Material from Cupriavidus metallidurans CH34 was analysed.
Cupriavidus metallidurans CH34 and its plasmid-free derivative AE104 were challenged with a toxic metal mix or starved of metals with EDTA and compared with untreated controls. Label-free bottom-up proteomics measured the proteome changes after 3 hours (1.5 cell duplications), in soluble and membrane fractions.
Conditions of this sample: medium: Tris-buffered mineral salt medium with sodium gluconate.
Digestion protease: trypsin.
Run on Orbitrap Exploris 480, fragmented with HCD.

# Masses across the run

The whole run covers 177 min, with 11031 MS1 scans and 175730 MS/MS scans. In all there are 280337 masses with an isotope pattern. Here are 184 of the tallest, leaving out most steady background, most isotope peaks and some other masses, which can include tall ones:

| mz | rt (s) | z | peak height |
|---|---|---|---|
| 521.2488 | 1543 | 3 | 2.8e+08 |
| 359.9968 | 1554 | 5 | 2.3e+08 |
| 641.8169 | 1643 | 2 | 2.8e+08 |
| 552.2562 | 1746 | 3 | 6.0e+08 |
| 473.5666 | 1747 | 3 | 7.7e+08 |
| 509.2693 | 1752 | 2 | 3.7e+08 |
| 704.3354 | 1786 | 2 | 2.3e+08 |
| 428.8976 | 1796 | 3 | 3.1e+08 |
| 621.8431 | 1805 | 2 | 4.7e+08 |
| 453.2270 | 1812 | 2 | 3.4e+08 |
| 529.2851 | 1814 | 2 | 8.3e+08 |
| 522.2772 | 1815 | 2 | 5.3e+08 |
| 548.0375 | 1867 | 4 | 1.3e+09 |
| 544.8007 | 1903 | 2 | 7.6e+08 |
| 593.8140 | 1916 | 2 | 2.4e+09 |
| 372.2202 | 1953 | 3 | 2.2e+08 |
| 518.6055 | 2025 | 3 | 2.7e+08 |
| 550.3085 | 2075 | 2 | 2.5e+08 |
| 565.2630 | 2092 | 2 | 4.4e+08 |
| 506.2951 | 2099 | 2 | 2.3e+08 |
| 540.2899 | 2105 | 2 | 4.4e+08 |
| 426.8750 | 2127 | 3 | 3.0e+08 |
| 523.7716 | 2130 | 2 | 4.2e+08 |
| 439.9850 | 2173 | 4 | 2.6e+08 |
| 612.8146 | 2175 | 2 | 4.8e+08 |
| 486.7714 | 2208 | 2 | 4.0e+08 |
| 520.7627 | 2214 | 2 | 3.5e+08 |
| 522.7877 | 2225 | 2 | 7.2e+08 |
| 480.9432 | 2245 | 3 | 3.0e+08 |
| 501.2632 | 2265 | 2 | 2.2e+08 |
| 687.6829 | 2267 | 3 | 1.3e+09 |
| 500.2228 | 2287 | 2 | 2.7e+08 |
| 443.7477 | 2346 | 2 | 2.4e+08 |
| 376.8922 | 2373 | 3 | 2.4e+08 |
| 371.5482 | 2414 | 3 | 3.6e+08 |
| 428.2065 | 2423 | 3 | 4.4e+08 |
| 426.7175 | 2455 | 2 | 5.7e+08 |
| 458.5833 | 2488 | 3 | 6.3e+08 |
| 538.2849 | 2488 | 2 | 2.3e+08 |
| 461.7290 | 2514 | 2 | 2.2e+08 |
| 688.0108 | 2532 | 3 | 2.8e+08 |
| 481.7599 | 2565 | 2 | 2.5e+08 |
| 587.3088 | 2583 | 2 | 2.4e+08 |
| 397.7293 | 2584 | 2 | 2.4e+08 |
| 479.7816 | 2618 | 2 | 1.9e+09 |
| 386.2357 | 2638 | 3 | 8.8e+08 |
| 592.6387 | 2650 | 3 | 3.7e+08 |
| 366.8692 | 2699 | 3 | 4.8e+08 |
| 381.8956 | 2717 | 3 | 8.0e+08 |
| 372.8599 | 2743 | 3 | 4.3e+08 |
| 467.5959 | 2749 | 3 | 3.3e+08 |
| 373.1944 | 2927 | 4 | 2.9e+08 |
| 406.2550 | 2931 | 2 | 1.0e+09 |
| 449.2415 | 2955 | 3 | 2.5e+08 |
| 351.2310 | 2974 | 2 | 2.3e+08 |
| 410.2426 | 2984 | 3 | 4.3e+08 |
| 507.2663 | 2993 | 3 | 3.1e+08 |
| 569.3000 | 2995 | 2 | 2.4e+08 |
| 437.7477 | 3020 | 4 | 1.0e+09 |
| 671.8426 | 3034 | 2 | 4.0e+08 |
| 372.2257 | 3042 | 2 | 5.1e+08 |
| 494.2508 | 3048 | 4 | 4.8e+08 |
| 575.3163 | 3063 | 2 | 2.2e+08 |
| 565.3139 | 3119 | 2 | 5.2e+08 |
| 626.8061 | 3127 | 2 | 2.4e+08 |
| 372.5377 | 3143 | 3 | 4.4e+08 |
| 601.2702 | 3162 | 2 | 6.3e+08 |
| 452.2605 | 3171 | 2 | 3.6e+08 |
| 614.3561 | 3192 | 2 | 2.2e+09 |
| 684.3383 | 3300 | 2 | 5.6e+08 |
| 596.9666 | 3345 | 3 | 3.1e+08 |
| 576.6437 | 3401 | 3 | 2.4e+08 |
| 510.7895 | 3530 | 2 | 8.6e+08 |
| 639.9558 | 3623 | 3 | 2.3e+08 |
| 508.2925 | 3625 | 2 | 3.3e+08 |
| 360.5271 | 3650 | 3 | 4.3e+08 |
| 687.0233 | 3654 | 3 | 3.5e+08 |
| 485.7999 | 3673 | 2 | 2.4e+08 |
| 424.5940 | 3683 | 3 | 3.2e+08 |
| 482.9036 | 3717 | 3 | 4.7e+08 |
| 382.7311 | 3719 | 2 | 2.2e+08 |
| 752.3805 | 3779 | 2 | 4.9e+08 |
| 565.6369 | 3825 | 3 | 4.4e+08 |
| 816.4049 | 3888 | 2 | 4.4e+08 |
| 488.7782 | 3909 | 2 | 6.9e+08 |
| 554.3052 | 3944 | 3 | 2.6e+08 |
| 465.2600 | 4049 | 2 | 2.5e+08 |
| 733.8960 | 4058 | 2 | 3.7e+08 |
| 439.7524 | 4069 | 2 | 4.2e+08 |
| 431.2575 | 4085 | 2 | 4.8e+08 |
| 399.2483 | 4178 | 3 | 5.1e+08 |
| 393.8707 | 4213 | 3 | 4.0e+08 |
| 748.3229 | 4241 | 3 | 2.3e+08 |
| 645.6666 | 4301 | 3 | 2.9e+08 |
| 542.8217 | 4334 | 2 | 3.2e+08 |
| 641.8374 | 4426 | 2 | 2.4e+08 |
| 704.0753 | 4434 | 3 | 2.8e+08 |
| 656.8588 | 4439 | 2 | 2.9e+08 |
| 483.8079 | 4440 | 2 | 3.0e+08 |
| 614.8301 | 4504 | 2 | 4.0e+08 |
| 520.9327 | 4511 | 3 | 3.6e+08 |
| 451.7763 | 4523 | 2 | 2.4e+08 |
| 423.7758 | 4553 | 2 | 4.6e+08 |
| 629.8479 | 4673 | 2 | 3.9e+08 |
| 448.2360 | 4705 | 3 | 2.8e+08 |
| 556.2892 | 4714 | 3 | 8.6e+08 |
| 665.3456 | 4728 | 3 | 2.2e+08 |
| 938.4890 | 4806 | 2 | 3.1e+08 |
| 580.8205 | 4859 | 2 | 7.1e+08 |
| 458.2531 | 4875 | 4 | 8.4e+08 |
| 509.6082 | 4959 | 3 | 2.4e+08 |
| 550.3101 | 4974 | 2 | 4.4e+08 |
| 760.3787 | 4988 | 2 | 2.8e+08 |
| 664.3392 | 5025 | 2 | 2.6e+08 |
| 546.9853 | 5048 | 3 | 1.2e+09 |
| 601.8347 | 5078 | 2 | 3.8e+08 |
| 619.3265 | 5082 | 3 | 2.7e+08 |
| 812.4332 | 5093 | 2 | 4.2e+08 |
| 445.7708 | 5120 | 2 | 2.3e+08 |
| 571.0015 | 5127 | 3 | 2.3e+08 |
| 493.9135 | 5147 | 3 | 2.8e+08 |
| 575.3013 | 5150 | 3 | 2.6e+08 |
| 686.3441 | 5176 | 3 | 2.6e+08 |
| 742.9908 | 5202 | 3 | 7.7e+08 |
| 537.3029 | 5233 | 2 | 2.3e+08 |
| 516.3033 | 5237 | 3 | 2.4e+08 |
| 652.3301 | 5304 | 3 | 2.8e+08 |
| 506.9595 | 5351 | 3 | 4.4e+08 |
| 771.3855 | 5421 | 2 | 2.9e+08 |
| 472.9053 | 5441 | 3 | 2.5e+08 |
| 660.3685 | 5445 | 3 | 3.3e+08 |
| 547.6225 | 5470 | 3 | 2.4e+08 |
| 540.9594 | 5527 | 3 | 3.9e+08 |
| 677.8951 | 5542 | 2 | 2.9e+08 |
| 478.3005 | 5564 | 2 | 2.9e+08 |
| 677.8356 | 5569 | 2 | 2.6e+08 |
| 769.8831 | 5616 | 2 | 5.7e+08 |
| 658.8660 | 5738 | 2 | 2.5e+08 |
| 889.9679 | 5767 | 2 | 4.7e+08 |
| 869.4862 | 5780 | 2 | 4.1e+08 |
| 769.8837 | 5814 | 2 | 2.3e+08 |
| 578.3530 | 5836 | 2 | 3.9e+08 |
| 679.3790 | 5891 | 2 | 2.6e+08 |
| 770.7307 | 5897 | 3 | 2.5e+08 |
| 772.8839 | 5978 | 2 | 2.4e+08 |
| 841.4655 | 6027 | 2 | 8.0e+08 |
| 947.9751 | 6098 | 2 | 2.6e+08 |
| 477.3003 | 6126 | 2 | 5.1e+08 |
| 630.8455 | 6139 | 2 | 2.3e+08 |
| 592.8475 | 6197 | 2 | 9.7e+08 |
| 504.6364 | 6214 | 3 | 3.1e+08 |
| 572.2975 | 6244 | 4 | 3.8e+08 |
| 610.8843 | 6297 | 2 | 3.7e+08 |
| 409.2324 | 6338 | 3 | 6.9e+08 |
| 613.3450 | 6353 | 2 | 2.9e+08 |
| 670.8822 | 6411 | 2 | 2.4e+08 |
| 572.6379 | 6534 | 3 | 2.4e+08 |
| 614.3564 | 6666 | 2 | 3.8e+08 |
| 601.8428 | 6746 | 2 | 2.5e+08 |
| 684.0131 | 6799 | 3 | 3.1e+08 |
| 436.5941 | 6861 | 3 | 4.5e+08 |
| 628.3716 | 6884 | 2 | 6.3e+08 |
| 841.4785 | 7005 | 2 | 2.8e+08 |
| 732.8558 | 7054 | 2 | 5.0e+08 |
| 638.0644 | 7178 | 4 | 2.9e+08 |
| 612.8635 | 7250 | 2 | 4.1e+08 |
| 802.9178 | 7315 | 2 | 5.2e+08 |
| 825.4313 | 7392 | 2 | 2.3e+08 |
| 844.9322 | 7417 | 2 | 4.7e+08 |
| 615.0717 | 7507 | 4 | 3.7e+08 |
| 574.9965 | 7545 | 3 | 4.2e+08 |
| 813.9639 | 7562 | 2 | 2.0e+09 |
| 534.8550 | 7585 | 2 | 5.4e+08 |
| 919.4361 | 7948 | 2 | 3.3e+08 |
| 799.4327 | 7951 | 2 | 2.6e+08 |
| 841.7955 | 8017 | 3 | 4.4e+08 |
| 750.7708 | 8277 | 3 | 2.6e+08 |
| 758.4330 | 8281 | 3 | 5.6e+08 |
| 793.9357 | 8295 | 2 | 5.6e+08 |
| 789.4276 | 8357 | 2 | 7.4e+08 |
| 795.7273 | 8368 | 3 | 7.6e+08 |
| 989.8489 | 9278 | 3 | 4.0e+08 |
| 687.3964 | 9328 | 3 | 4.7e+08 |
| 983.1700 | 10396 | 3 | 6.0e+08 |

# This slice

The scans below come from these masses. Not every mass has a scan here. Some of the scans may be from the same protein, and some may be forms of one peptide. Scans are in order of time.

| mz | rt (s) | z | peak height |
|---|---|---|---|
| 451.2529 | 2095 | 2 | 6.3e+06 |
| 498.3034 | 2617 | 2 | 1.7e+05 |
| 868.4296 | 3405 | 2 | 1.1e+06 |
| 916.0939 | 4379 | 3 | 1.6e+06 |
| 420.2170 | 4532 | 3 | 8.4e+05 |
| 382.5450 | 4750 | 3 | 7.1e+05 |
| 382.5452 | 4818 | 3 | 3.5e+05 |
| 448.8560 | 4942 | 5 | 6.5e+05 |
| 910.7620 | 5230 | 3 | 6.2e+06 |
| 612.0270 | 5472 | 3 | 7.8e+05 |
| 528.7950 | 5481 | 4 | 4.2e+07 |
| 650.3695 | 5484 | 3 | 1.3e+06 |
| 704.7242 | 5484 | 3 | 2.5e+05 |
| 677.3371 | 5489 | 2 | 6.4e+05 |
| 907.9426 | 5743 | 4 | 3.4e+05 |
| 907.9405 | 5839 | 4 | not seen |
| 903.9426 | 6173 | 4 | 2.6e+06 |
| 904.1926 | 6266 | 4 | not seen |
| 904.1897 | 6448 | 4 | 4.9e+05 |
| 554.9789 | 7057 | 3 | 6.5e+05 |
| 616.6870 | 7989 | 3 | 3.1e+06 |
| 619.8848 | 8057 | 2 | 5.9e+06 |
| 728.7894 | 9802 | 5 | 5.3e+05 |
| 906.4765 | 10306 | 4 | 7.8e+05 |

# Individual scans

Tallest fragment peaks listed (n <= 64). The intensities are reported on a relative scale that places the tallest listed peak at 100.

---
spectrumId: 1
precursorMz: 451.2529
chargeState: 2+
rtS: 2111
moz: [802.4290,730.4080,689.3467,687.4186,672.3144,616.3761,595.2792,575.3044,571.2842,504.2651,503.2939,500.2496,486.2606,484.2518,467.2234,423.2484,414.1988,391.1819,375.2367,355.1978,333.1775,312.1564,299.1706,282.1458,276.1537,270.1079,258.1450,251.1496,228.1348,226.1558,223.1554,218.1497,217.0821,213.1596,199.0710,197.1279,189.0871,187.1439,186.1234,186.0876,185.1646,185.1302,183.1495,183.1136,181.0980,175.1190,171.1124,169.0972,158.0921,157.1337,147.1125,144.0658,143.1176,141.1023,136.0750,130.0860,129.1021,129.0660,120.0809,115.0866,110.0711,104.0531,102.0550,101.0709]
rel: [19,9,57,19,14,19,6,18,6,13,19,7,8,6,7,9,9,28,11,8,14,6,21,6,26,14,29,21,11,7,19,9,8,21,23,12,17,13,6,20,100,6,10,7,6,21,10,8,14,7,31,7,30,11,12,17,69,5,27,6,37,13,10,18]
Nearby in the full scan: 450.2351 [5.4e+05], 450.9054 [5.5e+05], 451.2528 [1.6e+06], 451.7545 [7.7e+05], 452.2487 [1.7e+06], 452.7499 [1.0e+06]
Candidates, best first:
- VLNALDEK: confident, 99%
Identified fragments:
m/z 102.06: imm E
m/z 129.10: y1-H2O
m/z 130.09: y1-NH3
m/z 147.11: y1
m/z 185.16: a2
m/z 213.16: b2
m/z 258.15: y2-H2O
m/z 276.15: y2
m/z 299.17: internal-LNA
m/z 391.18: y3
m/z 414.20: internal-NALD
m/z 504.27: y4
m/z 575.30: y5
m/z 672.31: y6-NH3
m/z 689.35: y6
m/z 802.43: y7

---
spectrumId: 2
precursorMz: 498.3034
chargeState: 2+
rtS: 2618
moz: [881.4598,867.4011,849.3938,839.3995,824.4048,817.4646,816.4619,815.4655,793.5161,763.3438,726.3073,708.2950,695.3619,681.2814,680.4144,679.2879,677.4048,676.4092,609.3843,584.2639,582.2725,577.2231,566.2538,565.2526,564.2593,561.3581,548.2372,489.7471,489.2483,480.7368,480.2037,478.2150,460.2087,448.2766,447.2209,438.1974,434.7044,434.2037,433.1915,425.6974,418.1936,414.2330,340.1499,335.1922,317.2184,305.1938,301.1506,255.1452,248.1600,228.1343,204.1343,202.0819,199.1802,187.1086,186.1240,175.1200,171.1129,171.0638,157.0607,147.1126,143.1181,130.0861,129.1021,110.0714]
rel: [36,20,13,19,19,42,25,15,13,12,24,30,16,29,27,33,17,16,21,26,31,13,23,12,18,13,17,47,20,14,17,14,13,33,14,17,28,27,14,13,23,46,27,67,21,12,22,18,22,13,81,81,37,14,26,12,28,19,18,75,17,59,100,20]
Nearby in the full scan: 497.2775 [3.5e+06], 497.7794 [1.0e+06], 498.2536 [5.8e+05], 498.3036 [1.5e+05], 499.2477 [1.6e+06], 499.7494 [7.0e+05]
Candidates, best first:
- TTLAHIIAR: fairly confident, 90%
Identified fragments:
m/z 110.07: imm H
m/z 175.12: y1
m/z 305.19: y5^2
m/z 609.38: y5
m/z 680.41: y6
m/z 793.52: y7

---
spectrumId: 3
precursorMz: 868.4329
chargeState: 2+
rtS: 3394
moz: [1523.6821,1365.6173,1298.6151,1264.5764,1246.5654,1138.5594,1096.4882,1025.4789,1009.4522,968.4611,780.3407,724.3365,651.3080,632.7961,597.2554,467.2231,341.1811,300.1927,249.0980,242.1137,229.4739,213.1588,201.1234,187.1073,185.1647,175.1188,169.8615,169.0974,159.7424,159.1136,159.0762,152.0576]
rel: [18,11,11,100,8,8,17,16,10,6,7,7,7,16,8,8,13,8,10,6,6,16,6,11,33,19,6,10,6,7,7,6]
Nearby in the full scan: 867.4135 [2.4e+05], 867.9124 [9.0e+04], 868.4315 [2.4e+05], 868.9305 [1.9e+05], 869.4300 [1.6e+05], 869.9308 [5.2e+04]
Candidates, best first:
- VISATPASTQEEAFER: fairly confident, 90%
Identified fragments:
m/z 159.08: internal-SA
m/z 169.10: internal-PA
m/z 175.12: y1
m/z 185.16: a2
m/z 201.12: internal-IS
m/z 213.16: b2
m/z 300.19: b3
m/z 341.18: internal-ATPA
m/z 632.80: y11^2
m/z 651.31: y5
m/z 780.34: y6
m/z 1009.45: y8
m/z 1096.49: y9
m/z 1246.57: y11-H2O
m/z 1264.58: y11
m/z 1365.62: y12
m/z 1523.68: y14

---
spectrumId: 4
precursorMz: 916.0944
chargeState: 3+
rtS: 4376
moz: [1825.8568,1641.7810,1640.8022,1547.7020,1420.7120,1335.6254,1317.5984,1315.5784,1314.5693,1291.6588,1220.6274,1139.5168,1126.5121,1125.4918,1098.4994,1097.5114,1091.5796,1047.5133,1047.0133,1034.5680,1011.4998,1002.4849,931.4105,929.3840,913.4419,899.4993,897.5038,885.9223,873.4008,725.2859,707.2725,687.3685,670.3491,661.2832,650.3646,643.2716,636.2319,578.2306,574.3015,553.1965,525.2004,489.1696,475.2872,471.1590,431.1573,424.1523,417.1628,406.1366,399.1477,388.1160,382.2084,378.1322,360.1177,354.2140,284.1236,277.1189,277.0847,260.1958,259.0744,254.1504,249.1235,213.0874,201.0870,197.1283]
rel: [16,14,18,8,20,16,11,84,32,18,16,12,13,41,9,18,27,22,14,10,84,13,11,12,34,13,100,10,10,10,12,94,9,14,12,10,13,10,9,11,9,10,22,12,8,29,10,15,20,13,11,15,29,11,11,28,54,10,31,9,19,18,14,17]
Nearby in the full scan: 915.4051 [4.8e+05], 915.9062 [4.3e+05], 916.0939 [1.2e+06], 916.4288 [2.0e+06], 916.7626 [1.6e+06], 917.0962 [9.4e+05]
Candidates, best first:
- FEM[+15.9949]ETAPVGGAGYEAEGHPLPDNTLK: confident, 99%
Identified fragments:
m/z 197.13: internal-PV
m/z 201.09: internal-EA
m/z 213.09: internal-PD
m/z 249.12: a2
m/z 254.15: internal-PVG
m/z 259.07: internal-EM[+15.9949]-H2O
m/z 260.20: y2
m/z 277.08: internal-EM[+15.9949]
m/z 277.12: b2
m/z 378.13: internal-M[+15.9949]ET
m/z 382.21: internal-PVGGA
m/z 406.14: b3-H2O
m/z 424.15: b3
m/z 475.29: y4
m/z 525.20: a4
m/z 553.20: b4
m/z 636.23: b5-H2O
m/z 661.28: b6-CH4SO
m/z 670.35: y6-NH3
m/z 687.37: y6
m/z 707.27: b6-H2O
m/z 725.29: b6
m/z 897.50: y8
m/z 913.44: y18^2
m/z 1002.48: y20-H2O^2
m/z 1011.50: y20^2
m/z 1034.57: y9
m/z 1047.01: y21^2
m/z 1047.51: y21^2 M+1
m/z 1091.58: y10
m/z 1220.63: y11
m/z 1291.66: y12
m/z 1420.71: y13
m/z 1640.80: y15
m/z 1825.86: y18

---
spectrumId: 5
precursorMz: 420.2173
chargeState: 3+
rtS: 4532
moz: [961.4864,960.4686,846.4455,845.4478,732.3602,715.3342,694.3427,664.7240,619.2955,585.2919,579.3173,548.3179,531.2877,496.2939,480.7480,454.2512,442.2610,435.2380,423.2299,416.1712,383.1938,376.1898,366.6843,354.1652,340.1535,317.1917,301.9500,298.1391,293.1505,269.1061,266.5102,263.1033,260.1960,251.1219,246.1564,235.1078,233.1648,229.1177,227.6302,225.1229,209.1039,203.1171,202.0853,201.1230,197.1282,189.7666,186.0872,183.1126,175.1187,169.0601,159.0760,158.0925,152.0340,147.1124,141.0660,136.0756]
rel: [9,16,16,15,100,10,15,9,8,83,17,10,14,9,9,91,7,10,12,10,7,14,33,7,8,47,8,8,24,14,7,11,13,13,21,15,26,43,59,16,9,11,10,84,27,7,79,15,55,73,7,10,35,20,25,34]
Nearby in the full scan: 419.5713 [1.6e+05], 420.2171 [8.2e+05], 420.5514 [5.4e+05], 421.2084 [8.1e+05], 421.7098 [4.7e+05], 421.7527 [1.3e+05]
Candidates, best first:
- GQLDIFMHAAR: confident, 99%
Identified fragments:
m/z 158.09: a2
m/z 169.06: b2-NH3
m/z 175.12: y1
m/z 186.09: b2
m/z 201.12: internal-LD-CO
m/z 209.10: internal-HA
m/z 227.63: y4^2
m/z 229.12: internal-LD
m/z 246.16: y2
m/z 269.11: internal-MH
m/z 293.15: y5^2
m/z 317.19: y3
m/z 366.68: y6^2
m/z 376.19: internal-DIF
m/z 423.23: y7^2
m/z 454.25: y4
m/z 585.29: y5
m/z 715.33: y6-NH3
m/z 732.36: y6
m/z 845.45: y7
m/z 960.47: y8

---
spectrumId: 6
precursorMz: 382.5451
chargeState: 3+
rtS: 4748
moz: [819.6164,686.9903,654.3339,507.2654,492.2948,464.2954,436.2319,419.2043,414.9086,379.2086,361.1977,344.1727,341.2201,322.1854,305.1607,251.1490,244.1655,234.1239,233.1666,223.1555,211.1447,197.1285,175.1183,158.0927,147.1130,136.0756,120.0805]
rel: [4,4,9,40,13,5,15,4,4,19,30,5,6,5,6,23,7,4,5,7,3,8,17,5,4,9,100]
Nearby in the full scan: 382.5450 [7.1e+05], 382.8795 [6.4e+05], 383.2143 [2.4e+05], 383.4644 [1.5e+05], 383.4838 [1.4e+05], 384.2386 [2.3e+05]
Candidates, best first:
- HLQLFANFR: confident, 99%
Identified fragments:
m/z 120.08: imm F
m/z 158.09: y1-NH3
m/z 175.12: y1
m/z 223.16: a2
m/z 251.15: b2
m/z 305.16: y2-NH3
m/z 322.19: y2
m/z 361.20: b3-H2O
m/z 379.21: b3
m/z 419.20: y3-NH3
m/z 436.23: y3
m/z 464.30: a4
m/z 492.29: b4
m/z 507.27: y4
m/z 654.33: y5

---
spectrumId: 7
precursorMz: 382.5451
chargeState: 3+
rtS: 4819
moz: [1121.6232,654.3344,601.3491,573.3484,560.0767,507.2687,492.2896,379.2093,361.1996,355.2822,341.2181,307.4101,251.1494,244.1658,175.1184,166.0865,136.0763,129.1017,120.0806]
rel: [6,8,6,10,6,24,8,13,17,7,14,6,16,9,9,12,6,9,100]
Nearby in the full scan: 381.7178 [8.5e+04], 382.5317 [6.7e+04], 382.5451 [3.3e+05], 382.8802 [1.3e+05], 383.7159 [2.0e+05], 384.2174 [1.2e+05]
The same precursor as scan 6. Recurring here: scan 6's b2, b3, b4, y1, y4 and y5.
Candidates, best first:
- HLQLFANFR: confident, 99%
Identified fragments:
m/z 120.08: imm F
m/z 175.12: y1
m/z 251.15: b2
m/z 361.20: b3-H2O
m/z 379.21: b3
m/z 492.29: b4
m/z 507.27: y4
m/z 654.33: y5

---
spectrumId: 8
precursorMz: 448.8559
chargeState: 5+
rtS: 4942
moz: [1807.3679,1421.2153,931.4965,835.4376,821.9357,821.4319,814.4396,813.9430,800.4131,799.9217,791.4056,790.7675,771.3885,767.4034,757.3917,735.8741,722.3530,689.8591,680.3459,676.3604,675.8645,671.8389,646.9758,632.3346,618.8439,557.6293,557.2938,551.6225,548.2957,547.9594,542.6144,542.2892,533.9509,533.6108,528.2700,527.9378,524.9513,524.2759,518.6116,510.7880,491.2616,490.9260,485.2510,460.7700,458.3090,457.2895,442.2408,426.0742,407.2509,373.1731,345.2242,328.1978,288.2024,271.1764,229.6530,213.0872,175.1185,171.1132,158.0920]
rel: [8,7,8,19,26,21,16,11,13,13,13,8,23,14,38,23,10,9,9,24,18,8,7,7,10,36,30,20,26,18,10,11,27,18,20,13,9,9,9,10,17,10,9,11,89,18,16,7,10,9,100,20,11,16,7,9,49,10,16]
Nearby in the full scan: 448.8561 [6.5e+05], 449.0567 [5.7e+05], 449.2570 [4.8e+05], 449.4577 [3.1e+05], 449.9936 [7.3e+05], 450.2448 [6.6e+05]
Candidates, best first:
- KYDSLDRPLRPEQAILGLR: fairly confident, 90%
Identified fragments:
m/z 158.09: y1-NH3
m/z 171.11: internal-LG
m/z 175.12: y1
m/z 271.18: y2-NH3
m/z 288.20: y2
m/z 328.20: y3-NH3
m/z 345.22: y3
m/z 458.31: y4
m/z 490.93: b12^3
m/z 491.26: b12^3 M+1
m/z 533.61: b13^3
m/z 557.29: b14^3
m/z 557.63: b14^3 M+1
m/z 791.41: b13-NH3^2
m/z 799.92: b13^2
m/z 835.44: b14^2

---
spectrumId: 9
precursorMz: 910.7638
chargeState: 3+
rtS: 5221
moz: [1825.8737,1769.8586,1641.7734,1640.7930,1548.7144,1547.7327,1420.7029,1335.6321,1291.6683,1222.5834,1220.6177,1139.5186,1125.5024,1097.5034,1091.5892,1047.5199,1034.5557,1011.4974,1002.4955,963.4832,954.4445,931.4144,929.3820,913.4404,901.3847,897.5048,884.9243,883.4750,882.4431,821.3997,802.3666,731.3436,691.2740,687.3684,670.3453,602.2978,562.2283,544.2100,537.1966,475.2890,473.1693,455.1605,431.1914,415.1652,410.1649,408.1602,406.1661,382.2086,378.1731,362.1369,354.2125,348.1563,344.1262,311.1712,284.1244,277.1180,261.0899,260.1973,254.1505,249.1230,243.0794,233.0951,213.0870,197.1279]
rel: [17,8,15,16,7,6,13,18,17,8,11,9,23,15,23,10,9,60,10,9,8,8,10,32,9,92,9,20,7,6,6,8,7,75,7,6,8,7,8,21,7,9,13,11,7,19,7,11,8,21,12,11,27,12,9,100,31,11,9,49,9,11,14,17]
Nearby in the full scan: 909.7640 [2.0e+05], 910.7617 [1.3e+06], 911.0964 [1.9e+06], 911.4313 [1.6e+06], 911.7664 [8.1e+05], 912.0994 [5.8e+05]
Compared with scan 4, this peptide measures about 15.99 Da lighter. Recurring here: that scan's y10, y11, y12, y13, y15, y18, y18^2 and y20^2. Shifted by that mass: that scan's b3 to 408.16, b4 to 537.20.
Candidates, best first:
- FEMETAPVGGAGYEAEGHPLPDNTLK: confident, 99%
Identified fragments:
m/z 197.13: internal-PV
m/z 213.09: internal-PD
m/z 233.10: internal-EM-CO
m/z 243.08: internal-EM-H2O
m/z 249.12: a2
m/z 254.15: internal-PVG
m/z 260.20: y2
m/z 261.09: internal-EM
m/z 277.12: b2
m/z 311.17: internal-PVGG
m/z 344.13: internal-MET-H2O
m/z 362.14: internal-MET
m/z 382.21: internal-PVGGA
m/z 408.16: b3
m/z 475.29: y4
m/z 537.20: b4
m/z 602.30: y11-NH3^2
m/z 670.35: y6-NH3
m/z 687.37: y6
m/z 691.27: b6-H2O
m/z 884.92: y17^2
m/z 897.50: y8
m/z 913.44: y18^2
m/z 1002.50: y20-H2O^2
m/z 1011.50: y20^2
m/z 1034.56: y9
m/z 1091.59: y10
m/z 1220.62: y11
m/z 1291.67: y12
m/z 1420.70: y13
m/z 1640.79: y15
m/z 1825.87: y18

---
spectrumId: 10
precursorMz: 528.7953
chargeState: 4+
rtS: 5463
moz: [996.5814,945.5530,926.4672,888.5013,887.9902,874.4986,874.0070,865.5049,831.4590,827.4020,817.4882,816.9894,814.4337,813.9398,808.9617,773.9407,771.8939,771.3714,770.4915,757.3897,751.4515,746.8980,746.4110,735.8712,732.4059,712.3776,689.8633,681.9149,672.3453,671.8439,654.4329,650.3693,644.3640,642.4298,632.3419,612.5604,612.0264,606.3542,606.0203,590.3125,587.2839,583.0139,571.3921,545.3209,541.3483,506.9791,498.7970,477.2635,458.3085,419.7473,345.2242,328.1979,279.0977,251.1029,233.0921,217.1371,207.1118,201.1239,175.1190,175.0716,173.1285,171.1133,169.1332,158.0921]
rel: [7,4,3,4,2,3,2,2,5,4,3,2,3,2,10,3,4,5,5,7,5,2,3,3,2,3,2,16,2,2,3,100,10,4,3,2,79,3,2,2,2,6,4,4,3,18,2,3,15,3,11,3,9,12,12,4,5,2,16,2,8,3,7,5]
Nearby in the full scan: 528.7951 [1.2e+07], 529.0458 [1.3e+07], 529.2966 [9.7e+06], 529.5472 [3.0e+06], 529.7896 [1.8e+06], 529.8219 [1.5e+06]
Compared with scan 8, this peptide measures about 128.09 Da lighter. Recurring here: scan 8's y1, y3 and y4. Shifted by that mass, divided by the ion's charge: that scan's b13^2 to 735.87 (b12^2 here).
Candidates, best first:
- YDSLDRPLRPEQAILGLR: confident, 99%
Identified fragments:
m/z 158.09: y1-NH3
m/z 171.11: internal-LG
m/z 173.13: internal-SL-CO
m/z 175.12: y1
m/z 201.12: internal-SL
m/z 251.10: a2
m/z 279.10: b2
m/z 328.20: y3-NH3
m/z 345.22: y3
m/z 458.31: y4
m/z 498.80: y9^2
m/z 506.98: y13^3
m/z 545.32: y14^3
m/z 571.39: y5
m/z 583.01: y15^3
m/z 612.03: y16^3
m/z 642.43: y6
m/z 650.37: y17^3
m/z 671.84: b11^2
m/z 672.35: b11^2 M+1
m/z 681.91: y12^2
m/z 735.87: b12^2
m/z 751.45: y13-NH3^2
m/z 770.49: y7
m/z 808.96: y14-NH3^2
m/z 865.50: y15-NH3^2
m/z 996.58: y9

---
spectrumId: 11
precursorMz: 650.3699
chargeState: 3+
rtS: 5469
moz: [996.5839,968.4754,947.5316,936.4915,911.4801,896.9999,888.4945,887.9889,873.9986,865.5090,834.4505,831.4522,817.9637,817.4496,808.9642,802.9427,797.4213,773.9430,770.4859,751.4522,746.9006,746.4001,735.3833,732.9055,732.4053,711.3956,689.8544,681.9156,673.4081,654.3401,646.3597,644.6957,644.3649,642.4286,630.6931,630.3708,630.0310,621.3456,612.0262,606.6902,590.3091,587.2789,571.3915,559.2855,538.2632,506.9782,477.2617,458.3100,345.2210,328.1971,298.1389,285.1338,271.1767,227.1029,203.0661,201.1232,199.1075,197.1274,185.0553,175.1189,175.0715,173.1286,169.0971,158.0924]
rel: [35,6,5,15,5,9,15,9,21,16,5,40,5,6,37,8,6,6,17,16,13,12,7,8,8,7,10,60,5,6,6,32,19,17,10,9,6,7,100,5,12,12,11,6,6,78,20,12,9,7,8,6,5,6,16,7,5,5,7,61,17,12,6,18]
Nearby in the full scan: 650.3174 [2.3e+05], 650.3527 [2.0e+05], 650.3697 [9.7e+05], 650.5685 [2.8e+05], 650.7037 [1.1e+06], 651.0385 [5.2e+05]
Compared with scan 10, this peptide measures about 163.06 Da lighter. Shared peaks include scan 10's y3, y4, y5, y6, y7, y9, y12^2 and y16^3. Moved by the same mass, divided by the ion's charge: that scan's b11^2 to 590.31 (b10^2 here), b12^2 to 654.34 (b11^2 here).
Candidates, best first:
- DSLDRPLRPEQAILGLR: confident, 99%
Identified fragments:
m/z 158.09: y1-NH3
m/z 173.13: internal-SL-CO
m/z 175.07: a2
m/z 175.12: y1
m/z 185.06: b2-H2O
m/z 199.11: internal-PE-CO
m/z 201.12: internal-SL
m/z 203.07: b2
m/z 227.10: internal-PE
m/z 271.18: y2-NH3
m/z 285.13: b5-H2O^2
m/z 298.14: b3-H2O
m/z 328.20: y3-NH3
m/z 345.22: y3
m/z 458.31: y4
m/z 477.26: b8^2
m/z 559.29: a5
m/z 571.39: y5
m/z 587.28: b5
m/z 590.31: b10^2
m/z 612.03: y16^3
m/z 642.43: y6
m/z 644.36: p-H2O^3
m/z 644.70: p-NH3^3
m/z 654.34: b11^2
m/z 673.41: y12-NH3^2
m/z 681.92: y12^2
m/z 689.85: b12^2
m/z 746.40: b13^2
m/z 746.90: b13^2 M+1
m/z 751.45: y13-NH3^2
m/z 770.49: y7
m/z 797.42: b7
m/z 802.94: b14^2
m/z 808.96: y14-NH3^2
m/z 831.45: b15^2
m/z 865.51: y15-NH3^2
m/z 887.99: b16^2
m/z 888.49: b16^2 M+1
m/z 936.49: b8-NH3
m/z 996.58: y9

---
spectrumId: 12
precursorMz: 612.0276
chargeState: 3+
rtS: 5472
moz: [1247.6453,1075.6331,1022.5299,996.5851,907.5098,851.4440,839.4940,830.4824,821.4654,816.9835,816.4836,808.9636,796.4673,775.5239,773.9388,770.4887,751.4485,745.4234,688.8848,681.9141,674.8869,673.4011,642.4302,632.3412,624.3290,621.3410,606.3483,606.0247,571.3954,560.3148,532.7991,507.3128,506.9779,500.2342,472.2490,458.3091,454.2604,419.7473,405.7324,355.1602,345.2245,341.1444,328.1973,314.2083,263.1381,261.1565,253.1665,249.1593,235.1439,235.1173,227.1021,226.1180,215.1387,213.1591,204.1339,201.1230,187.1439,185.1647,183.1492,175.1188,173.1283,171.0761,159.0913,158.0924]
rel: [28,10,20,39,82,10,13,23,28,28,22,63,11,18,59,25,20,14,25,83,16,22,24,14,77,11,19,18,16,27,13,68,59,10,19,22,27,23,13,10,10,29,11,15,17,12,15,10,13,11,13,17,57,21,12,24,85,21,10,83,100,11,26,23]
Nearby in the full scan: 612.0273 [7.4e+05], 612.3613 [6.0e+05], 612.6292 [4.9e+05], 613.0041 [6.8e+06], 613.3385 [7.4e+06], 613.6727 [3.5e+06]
Compared with scan 11, this peptide measures about 115.03 Da lighter. Shared peaks include scan 11's y1, y3, y4, y5, y6, y7, y9 and y12^2. Moved by the same mass, divided by the ion's charge: scan 11's b5 to 472.25 (b4 here), b8^2 to 419.75 (b7^2 here), b10^2 to 532.80 (b9^2 here), b12^2 to 632.34 (b11^2 here), b13^2 to 688.88 (b12^2 here).
Candidates, best first:
- SLDRPLRPEQAILGLR: confident, 99%
Identified fragments:
m/z 158.09: y1-NH3
m/z 173.13: a2
m/z 175.12: y1
m/z 201.12: b2
m/z 227.10: internal-PE
m/z 328.20: y3-NH3
m/z 345.22: y3
m/z 355.16: internal-PEQ
m/z 419.75: b7^2
m/z 458.31: y4
m/z 472.25: b4
m/z 506.98: y13^3
m/z 507.31: y13^3 M+1
m/z 532.80: b9^2
m/z 571.40: y5
m/z 606.02: p-H2O^3
m/z 606.35: p-NH3^3
m/z 632.34: b11^2
m/z 642.43: y6
m/z 673.40: y12-NH3^2
m/z 681.91: y12^2
m/z 688.88: b12^2
m/z 745.42: b13^2
m/z 751.45: y13-NH3^2
m/z 770.49: y7
m/z 773.94: b14^2
m/z 808.96: y14-NH3^2
m/z 821.47: b7-NH3
m/z 830.48: b15^2
m/z 996.59: y9

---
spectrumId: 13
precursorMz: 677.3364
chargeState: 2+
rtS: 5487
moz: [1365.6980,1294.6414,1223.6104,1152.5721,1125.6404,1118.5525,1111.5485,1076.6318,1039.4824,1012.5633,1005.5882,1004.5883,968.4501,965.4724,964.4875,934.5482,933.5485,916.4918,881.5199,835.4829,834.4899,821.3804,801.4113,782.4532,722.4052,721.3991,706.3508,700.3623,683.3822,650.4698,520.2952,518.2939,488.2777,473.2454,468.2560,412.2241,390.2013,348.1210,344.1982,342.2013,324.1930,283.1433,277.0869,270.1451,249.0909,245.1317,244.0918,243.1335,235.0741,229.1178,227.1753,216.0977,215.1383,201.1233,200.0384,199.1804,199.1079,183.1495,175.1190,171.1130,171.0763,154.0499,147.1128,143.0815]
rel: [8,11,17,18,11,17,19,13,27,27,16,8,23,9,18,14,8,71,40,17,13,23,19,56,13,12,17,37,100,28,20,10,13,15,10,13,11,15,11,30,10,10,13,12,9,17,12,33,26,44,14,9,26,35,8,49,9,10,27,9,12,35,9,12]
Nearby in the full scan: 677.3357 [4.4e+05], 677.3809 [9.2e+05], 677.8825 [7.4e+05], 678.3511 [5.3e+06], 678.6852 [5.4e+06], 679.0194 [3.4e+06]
Candidates, best first:
- LEFYTPDELAR: confident, 99%
Identified fragments:
m/z 175.12: y1
m/z 215.14: a2
m/z 243.13: b2
m/z 390.20: b3
m/z 488.28: y4
m/z 700.36: y6
m/z 801.41: y7
m/z 964.49: y8
m/z 1111.55: y9
Likely co-fragmented peptide: EVIMVVPTPGGVR, charge 2, m/z 677.38; its peaks: b2 229.12, b3 342.20, b4 473.25, y7 683.38, y8 782.45, y9 881.52, y10 1012.56, y11 1125.64

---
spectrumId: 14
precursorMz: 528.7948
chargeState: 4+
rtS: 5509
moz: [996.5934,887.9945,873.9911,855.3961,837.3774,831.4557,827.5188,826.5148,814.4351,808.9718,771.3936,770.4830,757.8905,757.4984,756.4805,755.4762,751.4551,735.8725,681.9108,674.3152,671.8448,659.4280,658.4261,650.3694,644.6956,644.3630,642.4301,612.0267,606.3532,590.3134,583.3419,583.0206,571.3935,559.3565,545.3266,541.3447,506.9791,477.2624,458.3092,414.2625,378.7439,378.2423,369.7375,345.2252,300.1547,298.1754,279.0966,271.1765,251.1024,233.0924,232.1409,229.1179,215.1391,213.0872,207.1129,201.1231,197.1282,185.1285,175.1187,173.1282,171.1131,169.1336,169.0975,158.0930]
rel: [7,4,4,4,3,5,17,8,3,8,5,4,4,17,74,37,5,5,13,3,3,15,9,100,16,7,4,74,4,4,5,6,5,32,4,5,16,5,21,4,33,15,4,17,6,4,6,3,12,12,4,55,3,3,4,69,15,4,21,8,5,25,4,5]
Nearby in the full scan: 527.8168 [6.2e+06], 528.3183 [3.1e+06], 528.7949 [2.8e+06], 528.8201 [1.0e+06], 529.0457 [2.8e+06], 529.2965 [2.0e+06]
The same precursor as scan 10. Recurring here: that scan's y7, y9, y12^2, y13^3, y14^3, y15^3, y16^3 and y17^3.
Candidates, best first:
- YDSLDRPLRPEQAILGLR: confident, 99%
Identified fragments:
m/z 158.09: y1-NH3
m/z 175.12: y1
m/z 251.10: a2
m/z 271.18: y2-NH3
m/z 279.10: b2
m/z 345.23: y3
m/z 458.31: y4
m/z 506.98: y13^3
m/z 545.33: y14^3
m/z 571.39: y5
m/z 583.02: y15^3
m/z 612.03: y16^3
m/z 642.43: y6
m/z 650.37: y17^3
m/z 671.84: b11^2
m/z 681.91: y12^2
m/z 735.87: b12^2
m/z 751.46: y13-NH3^2
m/z 770.48: y7
m/z 771.39: b13^2
m/z 808.97: y14-NH3^2
m/z 996.59: y9
Likely co-fragmented peptide: DLAPVTLIGR, charge 2, m/z 527.82; its peaks: b2 229.12, y2 232.14, b3 300.15, y5 559.36, y6 658.43, y7 755.48, y8 826.51

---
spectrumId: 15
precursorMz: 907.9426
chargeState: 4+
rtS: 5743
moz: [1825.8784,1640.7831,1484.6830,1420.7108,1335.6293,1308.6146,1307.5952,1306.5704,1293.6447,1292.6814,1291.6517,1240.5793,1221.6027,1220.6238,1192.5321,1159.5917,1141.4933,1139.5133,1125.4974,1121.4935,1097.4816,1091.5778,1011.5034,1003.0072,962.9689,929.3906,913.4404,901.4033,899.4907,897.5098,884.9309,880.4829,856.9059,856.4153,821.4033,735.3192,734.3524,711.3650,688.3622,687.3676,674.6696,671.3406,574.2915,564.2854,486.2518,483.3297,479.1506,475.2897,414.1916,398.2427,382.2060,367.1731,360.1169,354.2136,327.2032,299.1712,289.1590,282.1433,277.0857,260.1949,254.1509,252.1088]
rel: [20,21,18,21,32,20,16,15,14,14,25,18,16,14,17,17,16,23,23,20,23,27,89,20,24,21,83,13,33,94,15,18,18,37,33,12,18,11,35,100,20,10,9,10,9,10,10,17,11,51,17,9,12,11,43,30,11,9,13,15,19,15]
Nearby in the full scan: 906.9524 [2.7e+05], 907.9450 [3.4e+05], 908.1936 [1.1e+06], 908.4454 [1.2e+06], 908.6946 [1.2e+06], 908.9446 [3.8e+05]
Against scan 4, the neutral mass is about 882.48 Da heavier. The peaks in common include that scan's y10, y11, y12, y13, y15, y18, y18^2 and y20^2. Moved by the same mass: scan 4's b2 to 1159.59 (b10 here).
Candidates, best first:
- VLNALDEKFEM[+15.9949]ETAPVGGAGYEAEGHPLPDNTLK: confident, 99%
Identified fragments:
m/z 254.15: internal-PVG
m/z 260.19: y2
m/z 277.09: internal-EM[+15.9949]
m/z 299.17: internal-LNA
m/z 327.20: b3
m/z 382.21: internal-PVGGA
m/z 398.24: b4
m/z 475.29: y4
m/z 674.67: y20^3
m/z 687.37: y6
m/z 856.42: y16^2
m/z 880.48: y8-NH3
m/z 884.93: y17^2
m/z 897.51: y8
m/z 913.44: y18^2
m/z 962.97: y19^2
m/z 1011.50: y20^2
m/z 1091.58: y10
m/z 1159.59: b10
m/z 1220.62: y11
m/z 1291.65: y12
m/z 1420.71: y13
m/z 1640.78: y15
m/z 1825.88: y18

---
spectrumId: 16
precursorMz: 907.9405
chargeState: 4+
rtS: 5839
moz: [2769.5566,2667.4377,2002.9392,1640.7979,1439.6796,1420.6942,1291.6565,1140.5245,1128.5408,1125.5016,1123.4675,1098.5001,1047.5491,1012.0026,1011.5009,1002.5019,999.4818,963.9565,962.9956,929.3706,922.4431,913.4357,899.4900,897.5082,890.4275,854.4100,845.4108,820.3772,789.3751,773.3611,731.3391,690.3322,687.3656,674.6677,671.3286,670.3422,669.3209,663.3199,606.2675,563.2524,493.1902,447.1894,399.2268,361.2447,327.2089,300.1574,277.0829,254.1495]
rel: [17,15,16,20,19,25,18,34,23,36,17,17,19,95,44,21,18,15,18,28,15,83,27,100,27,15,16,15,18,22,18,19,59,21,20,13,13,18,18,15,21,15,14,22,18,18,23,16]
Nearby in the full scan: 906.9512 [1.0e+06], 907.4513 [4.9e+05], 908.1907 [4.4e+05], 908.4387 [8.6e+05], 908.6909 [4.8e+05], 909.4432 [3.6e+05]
The same precursor as scan 15, but 2 min later. The peaks in common include that scan's y6, y8, y12, y13, y15, y18^2, y20^2 and y20^3.
Candidates, best first:
- VLNALDEKFEM[+15.9949]ETAPVGGAGYEAEGHPLPDNTLK: fairly confident, 90%
Identified fragments:
m/z 254.15: internal-PVG
m/z 300.16: internal-ALD
m/z 327.21: b3
m/z 361.24: y3
m/z 493.19: internal-YEAE
m/z 670.34: y6-NH3
m/z 674.67: y20^3
m/z 687.37: y6
m/z 897.51: y8
m/z 913.44: y18^2
m/z 922.44: b17-NH3^2
m/z 1002.50: y20-H2O^2
m/z 1011.50: y20^2
m/z 1012.00: y20^2 M+1
m/z 1291.66: y12
m/z 1420.69: y13
m/z 1640.80: y15

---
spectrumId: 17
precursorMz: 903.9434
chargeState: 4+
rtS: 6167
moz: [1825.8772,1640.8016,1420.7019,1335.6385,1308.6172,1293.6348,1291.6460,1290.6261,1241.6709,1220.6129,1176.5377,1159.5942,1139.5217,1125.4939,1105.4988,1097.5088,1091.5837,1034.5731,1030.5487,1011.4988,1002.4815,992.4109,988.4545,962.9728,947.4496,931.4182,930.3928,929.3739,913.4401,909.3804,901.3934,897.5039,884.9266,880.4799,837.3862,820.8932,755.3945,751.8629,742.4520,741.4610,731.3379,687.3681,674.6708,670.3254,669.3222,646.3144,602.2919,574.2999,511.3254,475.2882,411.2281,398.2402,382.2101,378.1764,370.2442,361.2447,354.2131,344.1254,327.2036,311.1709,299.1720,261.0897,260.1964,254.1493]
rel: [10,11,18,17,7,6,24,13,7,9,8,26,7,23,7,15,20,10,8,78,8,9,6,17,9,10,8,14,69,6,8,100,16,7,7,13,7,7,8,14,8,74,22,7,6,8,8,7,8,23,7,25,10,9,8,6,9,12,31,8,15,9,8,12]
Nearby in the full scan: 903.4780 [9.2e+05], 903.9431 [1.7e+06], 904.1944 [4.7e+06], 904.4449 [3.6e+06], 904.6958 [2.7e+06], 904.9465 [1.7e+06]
Compared with scan 16, this peptide measures about 15.99 Da lighter. Shared peaks include that scan's y6, y8, y12, y13, y15, y18^2, y20^2 and y20^3.
Candidates, best first:
- VLNALDEKFEMETAPVGGAGYEAEGHPLPDNTLK: confident, 99%
Identified fragments:
m/z 254.15: internal-PVG
m/z 260.20: y2
m/z 261.09: internal-EM
m/z 299.17: internal-LNA
m/z 311.17: internal-PVGG
m/z 327.20: b3
m/z 361.24: y3
m/z 370.24: a4
m/z 382.21: internal-PVGGA
m/z 398.24: b4
m/z 475.29: y4
m/z 511.33: b5
m/z 674.67: y20^3
m/z 687.37: y6
m/z 751.86: b13-H2O^2
m/z 755.39: b7
m/z 820.89: y15^2
m/z 880.48: y8-NH3
m/z 884.93: y17^2
m/z 897.50: y8
m/z 913.44: y18^2
m/z 962.97: y19^2
m/z 1002.48: y20-H2O^2
m/z 1011.50: y20^2
m/z 1030.55: b9
m/z 1034.57: y9
m/z 1091.58: y10
m/z 1159.59: b10
m/z 1220.61: y11
m/z 1290.63: b11
m/z 1291.65: y12
m/z 1420.70: y13
m/z 1640.80: y15
m/z 1825.88: y18

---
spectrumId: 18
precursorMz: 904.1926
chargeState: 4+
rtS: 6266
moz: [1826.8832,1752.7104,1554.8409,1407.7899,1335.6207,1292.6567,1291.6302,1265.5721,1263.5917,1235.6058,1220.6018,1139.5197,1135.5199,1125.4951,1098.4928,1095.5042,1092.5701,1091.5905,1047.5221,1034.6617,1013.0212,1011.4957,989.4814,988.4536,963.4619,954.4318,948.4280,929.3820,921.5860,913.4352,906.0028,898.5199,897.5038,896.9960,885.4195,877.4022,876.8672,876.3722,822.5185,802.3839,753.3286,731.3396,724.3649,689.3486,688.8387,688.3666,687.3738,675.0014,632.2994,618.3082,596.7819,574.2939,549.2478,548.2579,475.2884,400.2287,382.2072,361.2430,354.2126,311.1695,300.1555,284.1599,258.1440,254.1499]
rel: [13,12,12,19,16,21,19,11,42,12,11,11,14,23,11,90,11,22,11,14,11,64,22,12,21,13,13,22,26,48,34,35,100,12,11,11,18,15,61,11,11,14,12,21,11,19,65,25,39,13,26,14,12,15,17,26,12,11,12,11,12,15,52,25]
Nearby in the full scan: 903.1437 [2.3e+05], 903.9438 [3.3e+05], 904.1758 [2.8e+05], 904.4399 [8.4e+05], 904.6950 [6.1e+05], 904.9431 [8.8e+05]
Candidates, best first:
- VLN[+0.9840]ALDEKFEMETAPVGGAGYEAEGHPLPDNTLK: doubtful, 30%
- VLNALDEKFEMETAPVGGAGYEAEGHPLPDNTLK at M+1: doubtful, 30%
Either deamidation, or the instrument picked a heavier isotope.
Identified fragments, assuming the first:
m/z 254.15: internal-PVG
m/z 300.16: internal-LN[+0.9840]A
m/z 311.17: internal-PVGG
m/z 361.24: y3
m/z 382.21: internal-PVGGA
m/z 475.29: y4
m/z 687.37: y6
m/z 897.50: y8
m/z 913.44: y18^2
m/z 1011.50: y20^2
m/z 1091.59: y10
m/z 1291.63: b11

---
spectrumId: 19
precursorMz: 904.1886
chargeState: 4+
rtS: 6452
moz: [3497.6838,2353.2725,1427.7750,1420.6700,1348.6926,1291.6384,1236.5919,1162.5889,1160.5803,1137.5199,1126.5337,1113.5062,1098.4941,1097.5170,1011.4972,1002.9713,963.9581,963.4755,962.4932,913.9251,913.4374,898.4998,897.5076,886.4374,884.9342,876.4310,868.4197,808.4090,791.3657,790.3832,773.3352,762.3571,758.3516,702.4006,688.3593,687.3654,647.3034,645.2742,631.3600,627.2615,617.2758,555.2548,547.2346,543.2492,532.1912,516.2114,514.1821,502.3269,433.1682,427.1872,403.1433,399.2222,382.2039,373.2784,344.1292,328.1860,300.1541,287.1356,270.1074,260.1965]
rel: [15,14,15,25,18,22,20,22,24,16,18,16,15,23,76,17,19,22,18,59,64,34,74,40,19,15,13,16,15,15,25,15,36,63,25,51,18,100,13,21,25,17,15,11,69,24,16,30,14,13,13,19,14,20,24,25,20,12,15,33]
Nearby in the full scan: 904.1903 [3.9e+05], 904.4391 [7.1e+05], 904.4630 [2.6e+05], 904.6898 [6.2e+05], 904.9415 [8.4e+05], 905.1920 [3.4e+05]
Compared with scan 17, the neutral mass is about 0.98 Da heavier. Shared peaks include scan 17's y2, y6, y8, y17^2, y18^2 and y20^2. Shifted by that mass: that scan's b3 to 328.19, b4 to 399.22, b10 to 1160.58.
Candidates, best first:
- VLN[+0.9840]ALDEKFEMETAPVGGAGYEAEGHPLPDNTLK: fairly confident, 85%
Identified fragments:
m/z 260.20: y2
m/z 300.15: internal-LN[+0.9840]A
m/z 328.19: b3
m/z 399.22: b4
m/z 687.37: y6
m/z 884.93: y17^2
m/z 897.51: y8
m/z 913.44: y18^2
m/z 1011.50: y20^2
m/z 1097.52: b21^2
m/z 1160.58: b10
m/z 1420.67: b12

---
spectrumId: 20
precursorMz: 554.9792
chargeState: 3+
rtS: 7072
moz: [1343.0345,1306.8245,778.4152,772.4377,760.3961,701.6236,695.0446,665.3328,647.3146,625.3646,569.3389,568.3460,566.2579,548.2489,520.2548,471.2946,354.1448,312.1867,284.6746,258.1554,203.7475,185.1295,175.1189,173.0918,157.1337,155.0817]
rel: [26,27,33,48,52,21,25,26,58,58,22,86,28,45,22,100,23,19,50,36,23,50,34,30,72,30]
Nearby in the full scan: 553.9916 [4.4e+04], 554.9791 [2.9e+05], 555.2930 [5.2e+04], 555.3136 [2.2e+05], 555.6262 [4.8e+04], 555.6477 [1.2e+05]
Candidates, best first:
- EALDHVLLFGPPGLGK: fairly confident, 90%
Identified fragments:
m/z 155.08: internal-GP
m/z 157.13: internal-AL-CO
m/z 173.09: a2
m/z 185.13: internal-AL
m/z 284.67: y6^2
m/z 471.29: y5
m/z 548.25: b5-H2O
m/z 566.26: b5
m/z 568.35: y6
m/z 625.36: y7
m/z 647.31: b6-H2O
m/z 665.33: b6
m/z 760.40: b7-H2O
m/z 772.44: y8
m/z 778.42: b7

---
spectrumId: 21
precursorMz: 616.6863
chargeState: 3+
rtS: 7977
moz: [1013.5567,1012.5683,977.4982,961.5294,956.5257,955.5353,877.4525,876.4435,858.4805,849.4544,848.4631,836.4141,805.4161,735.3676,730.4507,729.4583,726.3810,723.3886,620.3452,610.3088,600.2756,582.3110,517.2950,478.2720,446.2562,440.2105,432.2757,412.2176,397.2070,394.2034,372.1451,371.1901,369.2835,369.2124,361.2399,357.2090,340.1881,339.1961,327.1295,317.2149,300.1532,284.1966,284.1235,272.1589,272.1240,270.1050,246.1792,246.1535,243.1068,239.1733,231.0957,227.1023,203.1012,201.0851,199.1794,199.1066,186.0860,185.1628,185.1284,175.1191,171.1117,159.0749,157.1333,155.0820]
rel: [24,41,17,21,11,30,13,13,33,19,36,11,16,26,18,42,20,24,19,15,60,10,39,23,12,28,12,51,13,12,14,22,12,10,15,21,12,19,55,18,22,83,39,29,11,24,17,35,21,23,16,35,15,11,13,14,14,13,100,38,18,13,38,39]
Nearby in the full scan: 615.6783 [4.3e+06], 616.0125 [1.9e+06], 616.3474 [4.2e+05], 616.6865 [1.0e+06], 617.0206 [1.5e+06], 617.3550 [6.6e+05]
Candidates, best first:
- IAVLPGDGIGPEIVAEAVK: confident, 99%
Identified fragments:
m/z 157.13: a2
m/z 185.13: b2
m/z 246.18: y2
m/z 270.11: internal-PGD
m/z 272.12: internal-AEA
m/z 284.12: internal-GPE
m/z 284.20: b3
m/z 300.15: internal-VAE
m/z 317.21: y3
m/z 327.13: internal-PGDG
m/z 371.19: internal-VAEA
m/z 397.21: internal-IGPE
m/z 440.21: internal-PGDGI
m/z 446.26: y4
m/z 478.27: y9^2
m/z 517.30: y5
m/z 723.39: b8
m/z 726.38: y15^2
m/z 729.46: y7
m/z 858.48: y8
m/z 955.54: y9
m/z 1012.57: y10

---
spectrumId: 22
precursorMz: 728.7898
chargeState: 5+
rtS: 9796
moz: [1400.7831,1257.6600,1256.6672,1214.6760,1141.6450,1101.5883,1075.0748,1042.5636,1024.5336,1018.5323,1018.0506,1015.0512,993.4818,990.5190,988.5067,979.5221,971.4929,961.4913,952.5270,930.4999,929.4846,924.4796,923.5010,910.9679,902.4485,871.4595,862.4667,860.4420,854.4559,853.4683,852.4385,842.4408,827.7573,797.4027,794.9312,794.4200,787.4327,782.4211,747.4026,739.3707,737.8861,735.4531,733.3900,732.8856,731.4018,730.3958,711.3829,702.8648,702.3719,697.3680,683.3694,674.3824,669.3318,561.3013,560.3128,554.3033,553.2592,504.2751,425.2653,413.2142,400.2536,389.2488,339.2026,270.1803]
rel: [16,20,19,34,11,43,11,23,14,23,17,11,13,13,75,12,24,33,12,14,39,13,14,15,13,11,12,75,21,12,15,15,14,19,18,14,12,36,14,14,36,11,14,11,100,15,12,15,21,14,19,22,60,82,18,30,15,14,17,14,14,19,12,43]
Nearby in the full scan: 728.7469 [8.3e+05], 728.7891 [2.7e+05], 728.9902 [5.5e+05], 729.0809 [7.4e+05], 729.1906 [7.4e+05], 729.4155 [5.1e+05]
Candidates, best first:
- QTSGPVLERPGDLAALLTNLEAHDVLFIDEIHR: confident, 99%
Identified fragments:
m/z 425.27: y3
m/z 553.26: b6-NH3
m/z 554.30: y4
m/z 669.33: y5
m/z 683.37: b7
m/z 697.37: y11^2
m/z 702.37: b14-H2O^2
m/z 702.86: b14-NH3^2
m/z 711.38: b14^2
m/z 732.89: y12^2
m/z 733.39: y12^2 M+1
m/z 737.89: b15-H2O^2
m/z 782.42: y6
m/z 794.42: b8-H2O
m/z 794.93: b16-NH3^2
m/z 797.40: y13^2
m/z 902.45: y15-NH3^2
m/z 910.97: y15^2
m/z 929.48: y7
m/z 961.49: y16^2
m/z 1015.05: b20-H2O^2
m/z 1018.05: y17^2
m/z 1042.56: y8
m/z 1101.59: y19-NH3^2
m/z 1141.65: y9
m/z 1256.67: y10
m/z 1257.66: y10 M+1
Likely co-fragmented peptide: GIVASTAALSVLLQEGIGDTIR, charge 3, m/z 728.75; its peaks: b3 270.18, y3 389.25, y4 504.28, y5 561.30, y6 674.38, y7 731.40, y9 988.51, y11 1214.68, y13 1400.78

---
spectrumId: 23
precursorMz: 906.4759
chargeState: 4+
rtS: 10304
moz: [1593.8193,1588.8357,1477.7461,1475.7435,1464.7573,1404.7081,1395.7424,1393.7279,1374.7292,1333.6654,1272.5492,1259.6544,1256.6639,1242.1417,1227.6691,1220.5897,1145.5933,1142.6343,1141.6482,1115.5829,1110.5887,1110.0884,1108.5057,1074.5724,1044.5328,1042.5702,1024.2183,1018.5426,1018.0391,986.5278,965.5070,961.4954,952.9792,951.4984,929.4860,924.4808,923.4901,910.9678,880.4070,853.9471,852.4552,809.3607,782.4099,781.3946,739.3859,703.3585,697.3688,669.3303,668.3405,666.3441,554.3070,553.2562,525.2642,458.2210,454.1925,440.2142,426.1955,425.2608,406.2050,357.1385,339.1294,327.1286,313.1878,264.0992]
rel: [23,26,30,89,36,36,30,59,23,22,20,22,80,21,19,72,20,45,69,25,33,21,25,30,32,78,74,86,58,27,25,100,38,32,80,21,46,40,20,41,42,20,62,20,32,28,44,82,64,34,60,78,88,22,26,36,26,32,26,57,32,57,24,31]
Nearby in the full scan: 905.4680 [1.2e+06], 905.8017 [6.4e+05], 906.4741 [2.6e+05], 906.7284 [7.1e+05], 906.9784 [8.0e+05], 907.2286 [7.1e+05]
Relative to scan 22, this peptide measures about 17.04 Da lighter. Shared peaks include scan 22's y7, y8, y9, y10, y11^2, y15^2, y16^2 and y17^2. Moved by the same mass: scan 22's b7 to 666.34.
Candidates, best first:
- [-17.0265]-QTSGPVLERPGDLAALLTNLEAHDVLFIDEIHR: confident, 99%
Identified fragments:
m/z 339.13: b4-H2O
m/z 357.14: b4
m/z 425.26: y3
m/z 426.20: a5
m/z 454.19: b5
m/z 458.22: internal-TNLE
m/z 525.26: a6
m/z 553.26: b6
m/z 554.31: y4
m/z 666.34: b7
m/z 669.33: y5
m/z 697.37: y11^2
m/z 782.41: y6
m/z 853.95: y14^2
m/z 910.97: y15^2
m/z 923.49: a9
m/z 929.49: y7
m/z 951.50: b9
m/z 952.98: y16-NH3^2
m/z 961.50: y16^2
m/z 986.53: y26^3
m/z 1018.04: y17^2
m/z 1018.54: y17^2 M+1
m/z 1024.22: y27^3
m/z 1042.57: y8
m/z 1074.57: y18^2
m/z 1110.09: y19^2
m/z 1110.59: y19^2 M+1
m/z 1115.58: b22^2
m/z 1141.65: y9
m/z 1145.59: y20^2
m/z 1220.59: b12
m/z 1256.66: y10
m/z 1259.65: y22^2
m/z 1333.67: b13
m/z 1393.73: y11
m/z 1404.71: b14
m/z 1464.76: y12
m/z 1475.74: b15
m/z 1588.84: b16
m/z 1593.82: y13

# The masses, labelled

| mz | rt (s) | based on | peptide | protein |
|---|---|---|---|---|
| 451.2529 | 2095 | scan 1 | VLNALDEK | leuB |
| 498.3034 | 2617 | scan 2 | TTLAHIIAR | ruvB |
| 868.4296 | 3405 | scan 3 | VISATPASTQEEAFER | ruvB |
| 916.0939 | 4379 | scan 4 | FEM[+15.9949]ETAPVGGAGYEAEGHPLPDNTLK | leuB |
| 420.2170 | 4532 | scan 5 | GQLDIFMHAAR | ruvB |
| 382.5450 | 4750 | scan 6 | HLQLFANFR | leuB |
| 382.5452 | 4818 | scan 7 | HLQLFANFR | leuB |
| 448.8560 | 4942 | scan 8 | KYDSLDRPLRPEQAILGLR | leuB |
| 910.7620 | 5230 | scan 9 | FEMETAPVGGAGYEAEGHPLPDNTLK | leuB |
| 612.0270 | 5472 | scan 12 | SLDRPLRPEQAILGLR | leuB |
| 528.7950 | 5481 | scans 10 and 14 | YDSLDRPLRPEQAILGLR | leuB |
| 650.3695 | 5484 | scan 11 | DSLDRPLRPEQAILGLR | leuB |
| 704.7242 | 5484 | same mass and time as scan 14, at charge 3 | YDSLDRPLRPEQAILGLR | leuB |
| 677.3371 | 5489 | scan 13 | LEFYTPDELAR | ruvB |
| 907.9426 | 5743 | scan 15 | VLNALDEKFEM[+15.9949]ETAPVGGAGYEAEGHPLPDNTLK | leuB |
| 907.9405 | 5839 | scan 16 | VLNALDEKFEM[+15.9949]ETAPVGGAGYEAEGHPLPDNTLK | leuB |
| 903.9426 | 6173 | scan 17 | VLNALDEKFEMETAPVGGAGYEAEGHPLPDNTLK | leuB |
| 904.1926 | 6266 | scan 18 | VLN[+0.9840]ALDEKFEMETAPVGGAGYEAEGHPLPDNTLK (only a guess) | leuB, if the peptide is right |
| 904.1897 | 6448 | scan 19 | VLN[+0.9840]ALDEKFEMETAPVGGAGYEAEGHPLPDNTLK | leuB |
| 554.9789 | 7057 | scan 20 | EALDHVLLFGPPGLGK | ruvB |
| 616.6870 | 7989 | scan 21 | IAVLPGDGIGPEIVAEAVK | leuB |
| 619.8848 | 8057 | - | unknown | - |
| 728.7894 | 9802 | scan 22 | QTSGPVLERPGDLAALLTNLEAHDVLFIDEIHR | ruvB |
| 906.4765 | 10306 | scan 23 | [-17.0265]-QTSGPVLERPGDLAALLTNLEAHDVLFIDEIHR | ruvB |

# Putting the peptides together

- Scans 1, 4, 6, 7, 8, 9, 10, 11, 12, 14, 15, 16, 17, 19 and 21: 9 peptides of 3-isopropylmalate dehydrogenase (leuB, Q1LKH7). These scans cover residues 3-55, 72-90 and 92-100 of its 355 residues. Scan 18 may belong here too.
- Scans 2, 3, 5, 13, 20, 22 and 23: 6 peptides of Holliday junction branch migration complex subunit RuvB (ruvB, Q1LRB7). These scans cover residues 17-32, 50-60, 64-88, 96-128 and 192-202 of its 355 residues.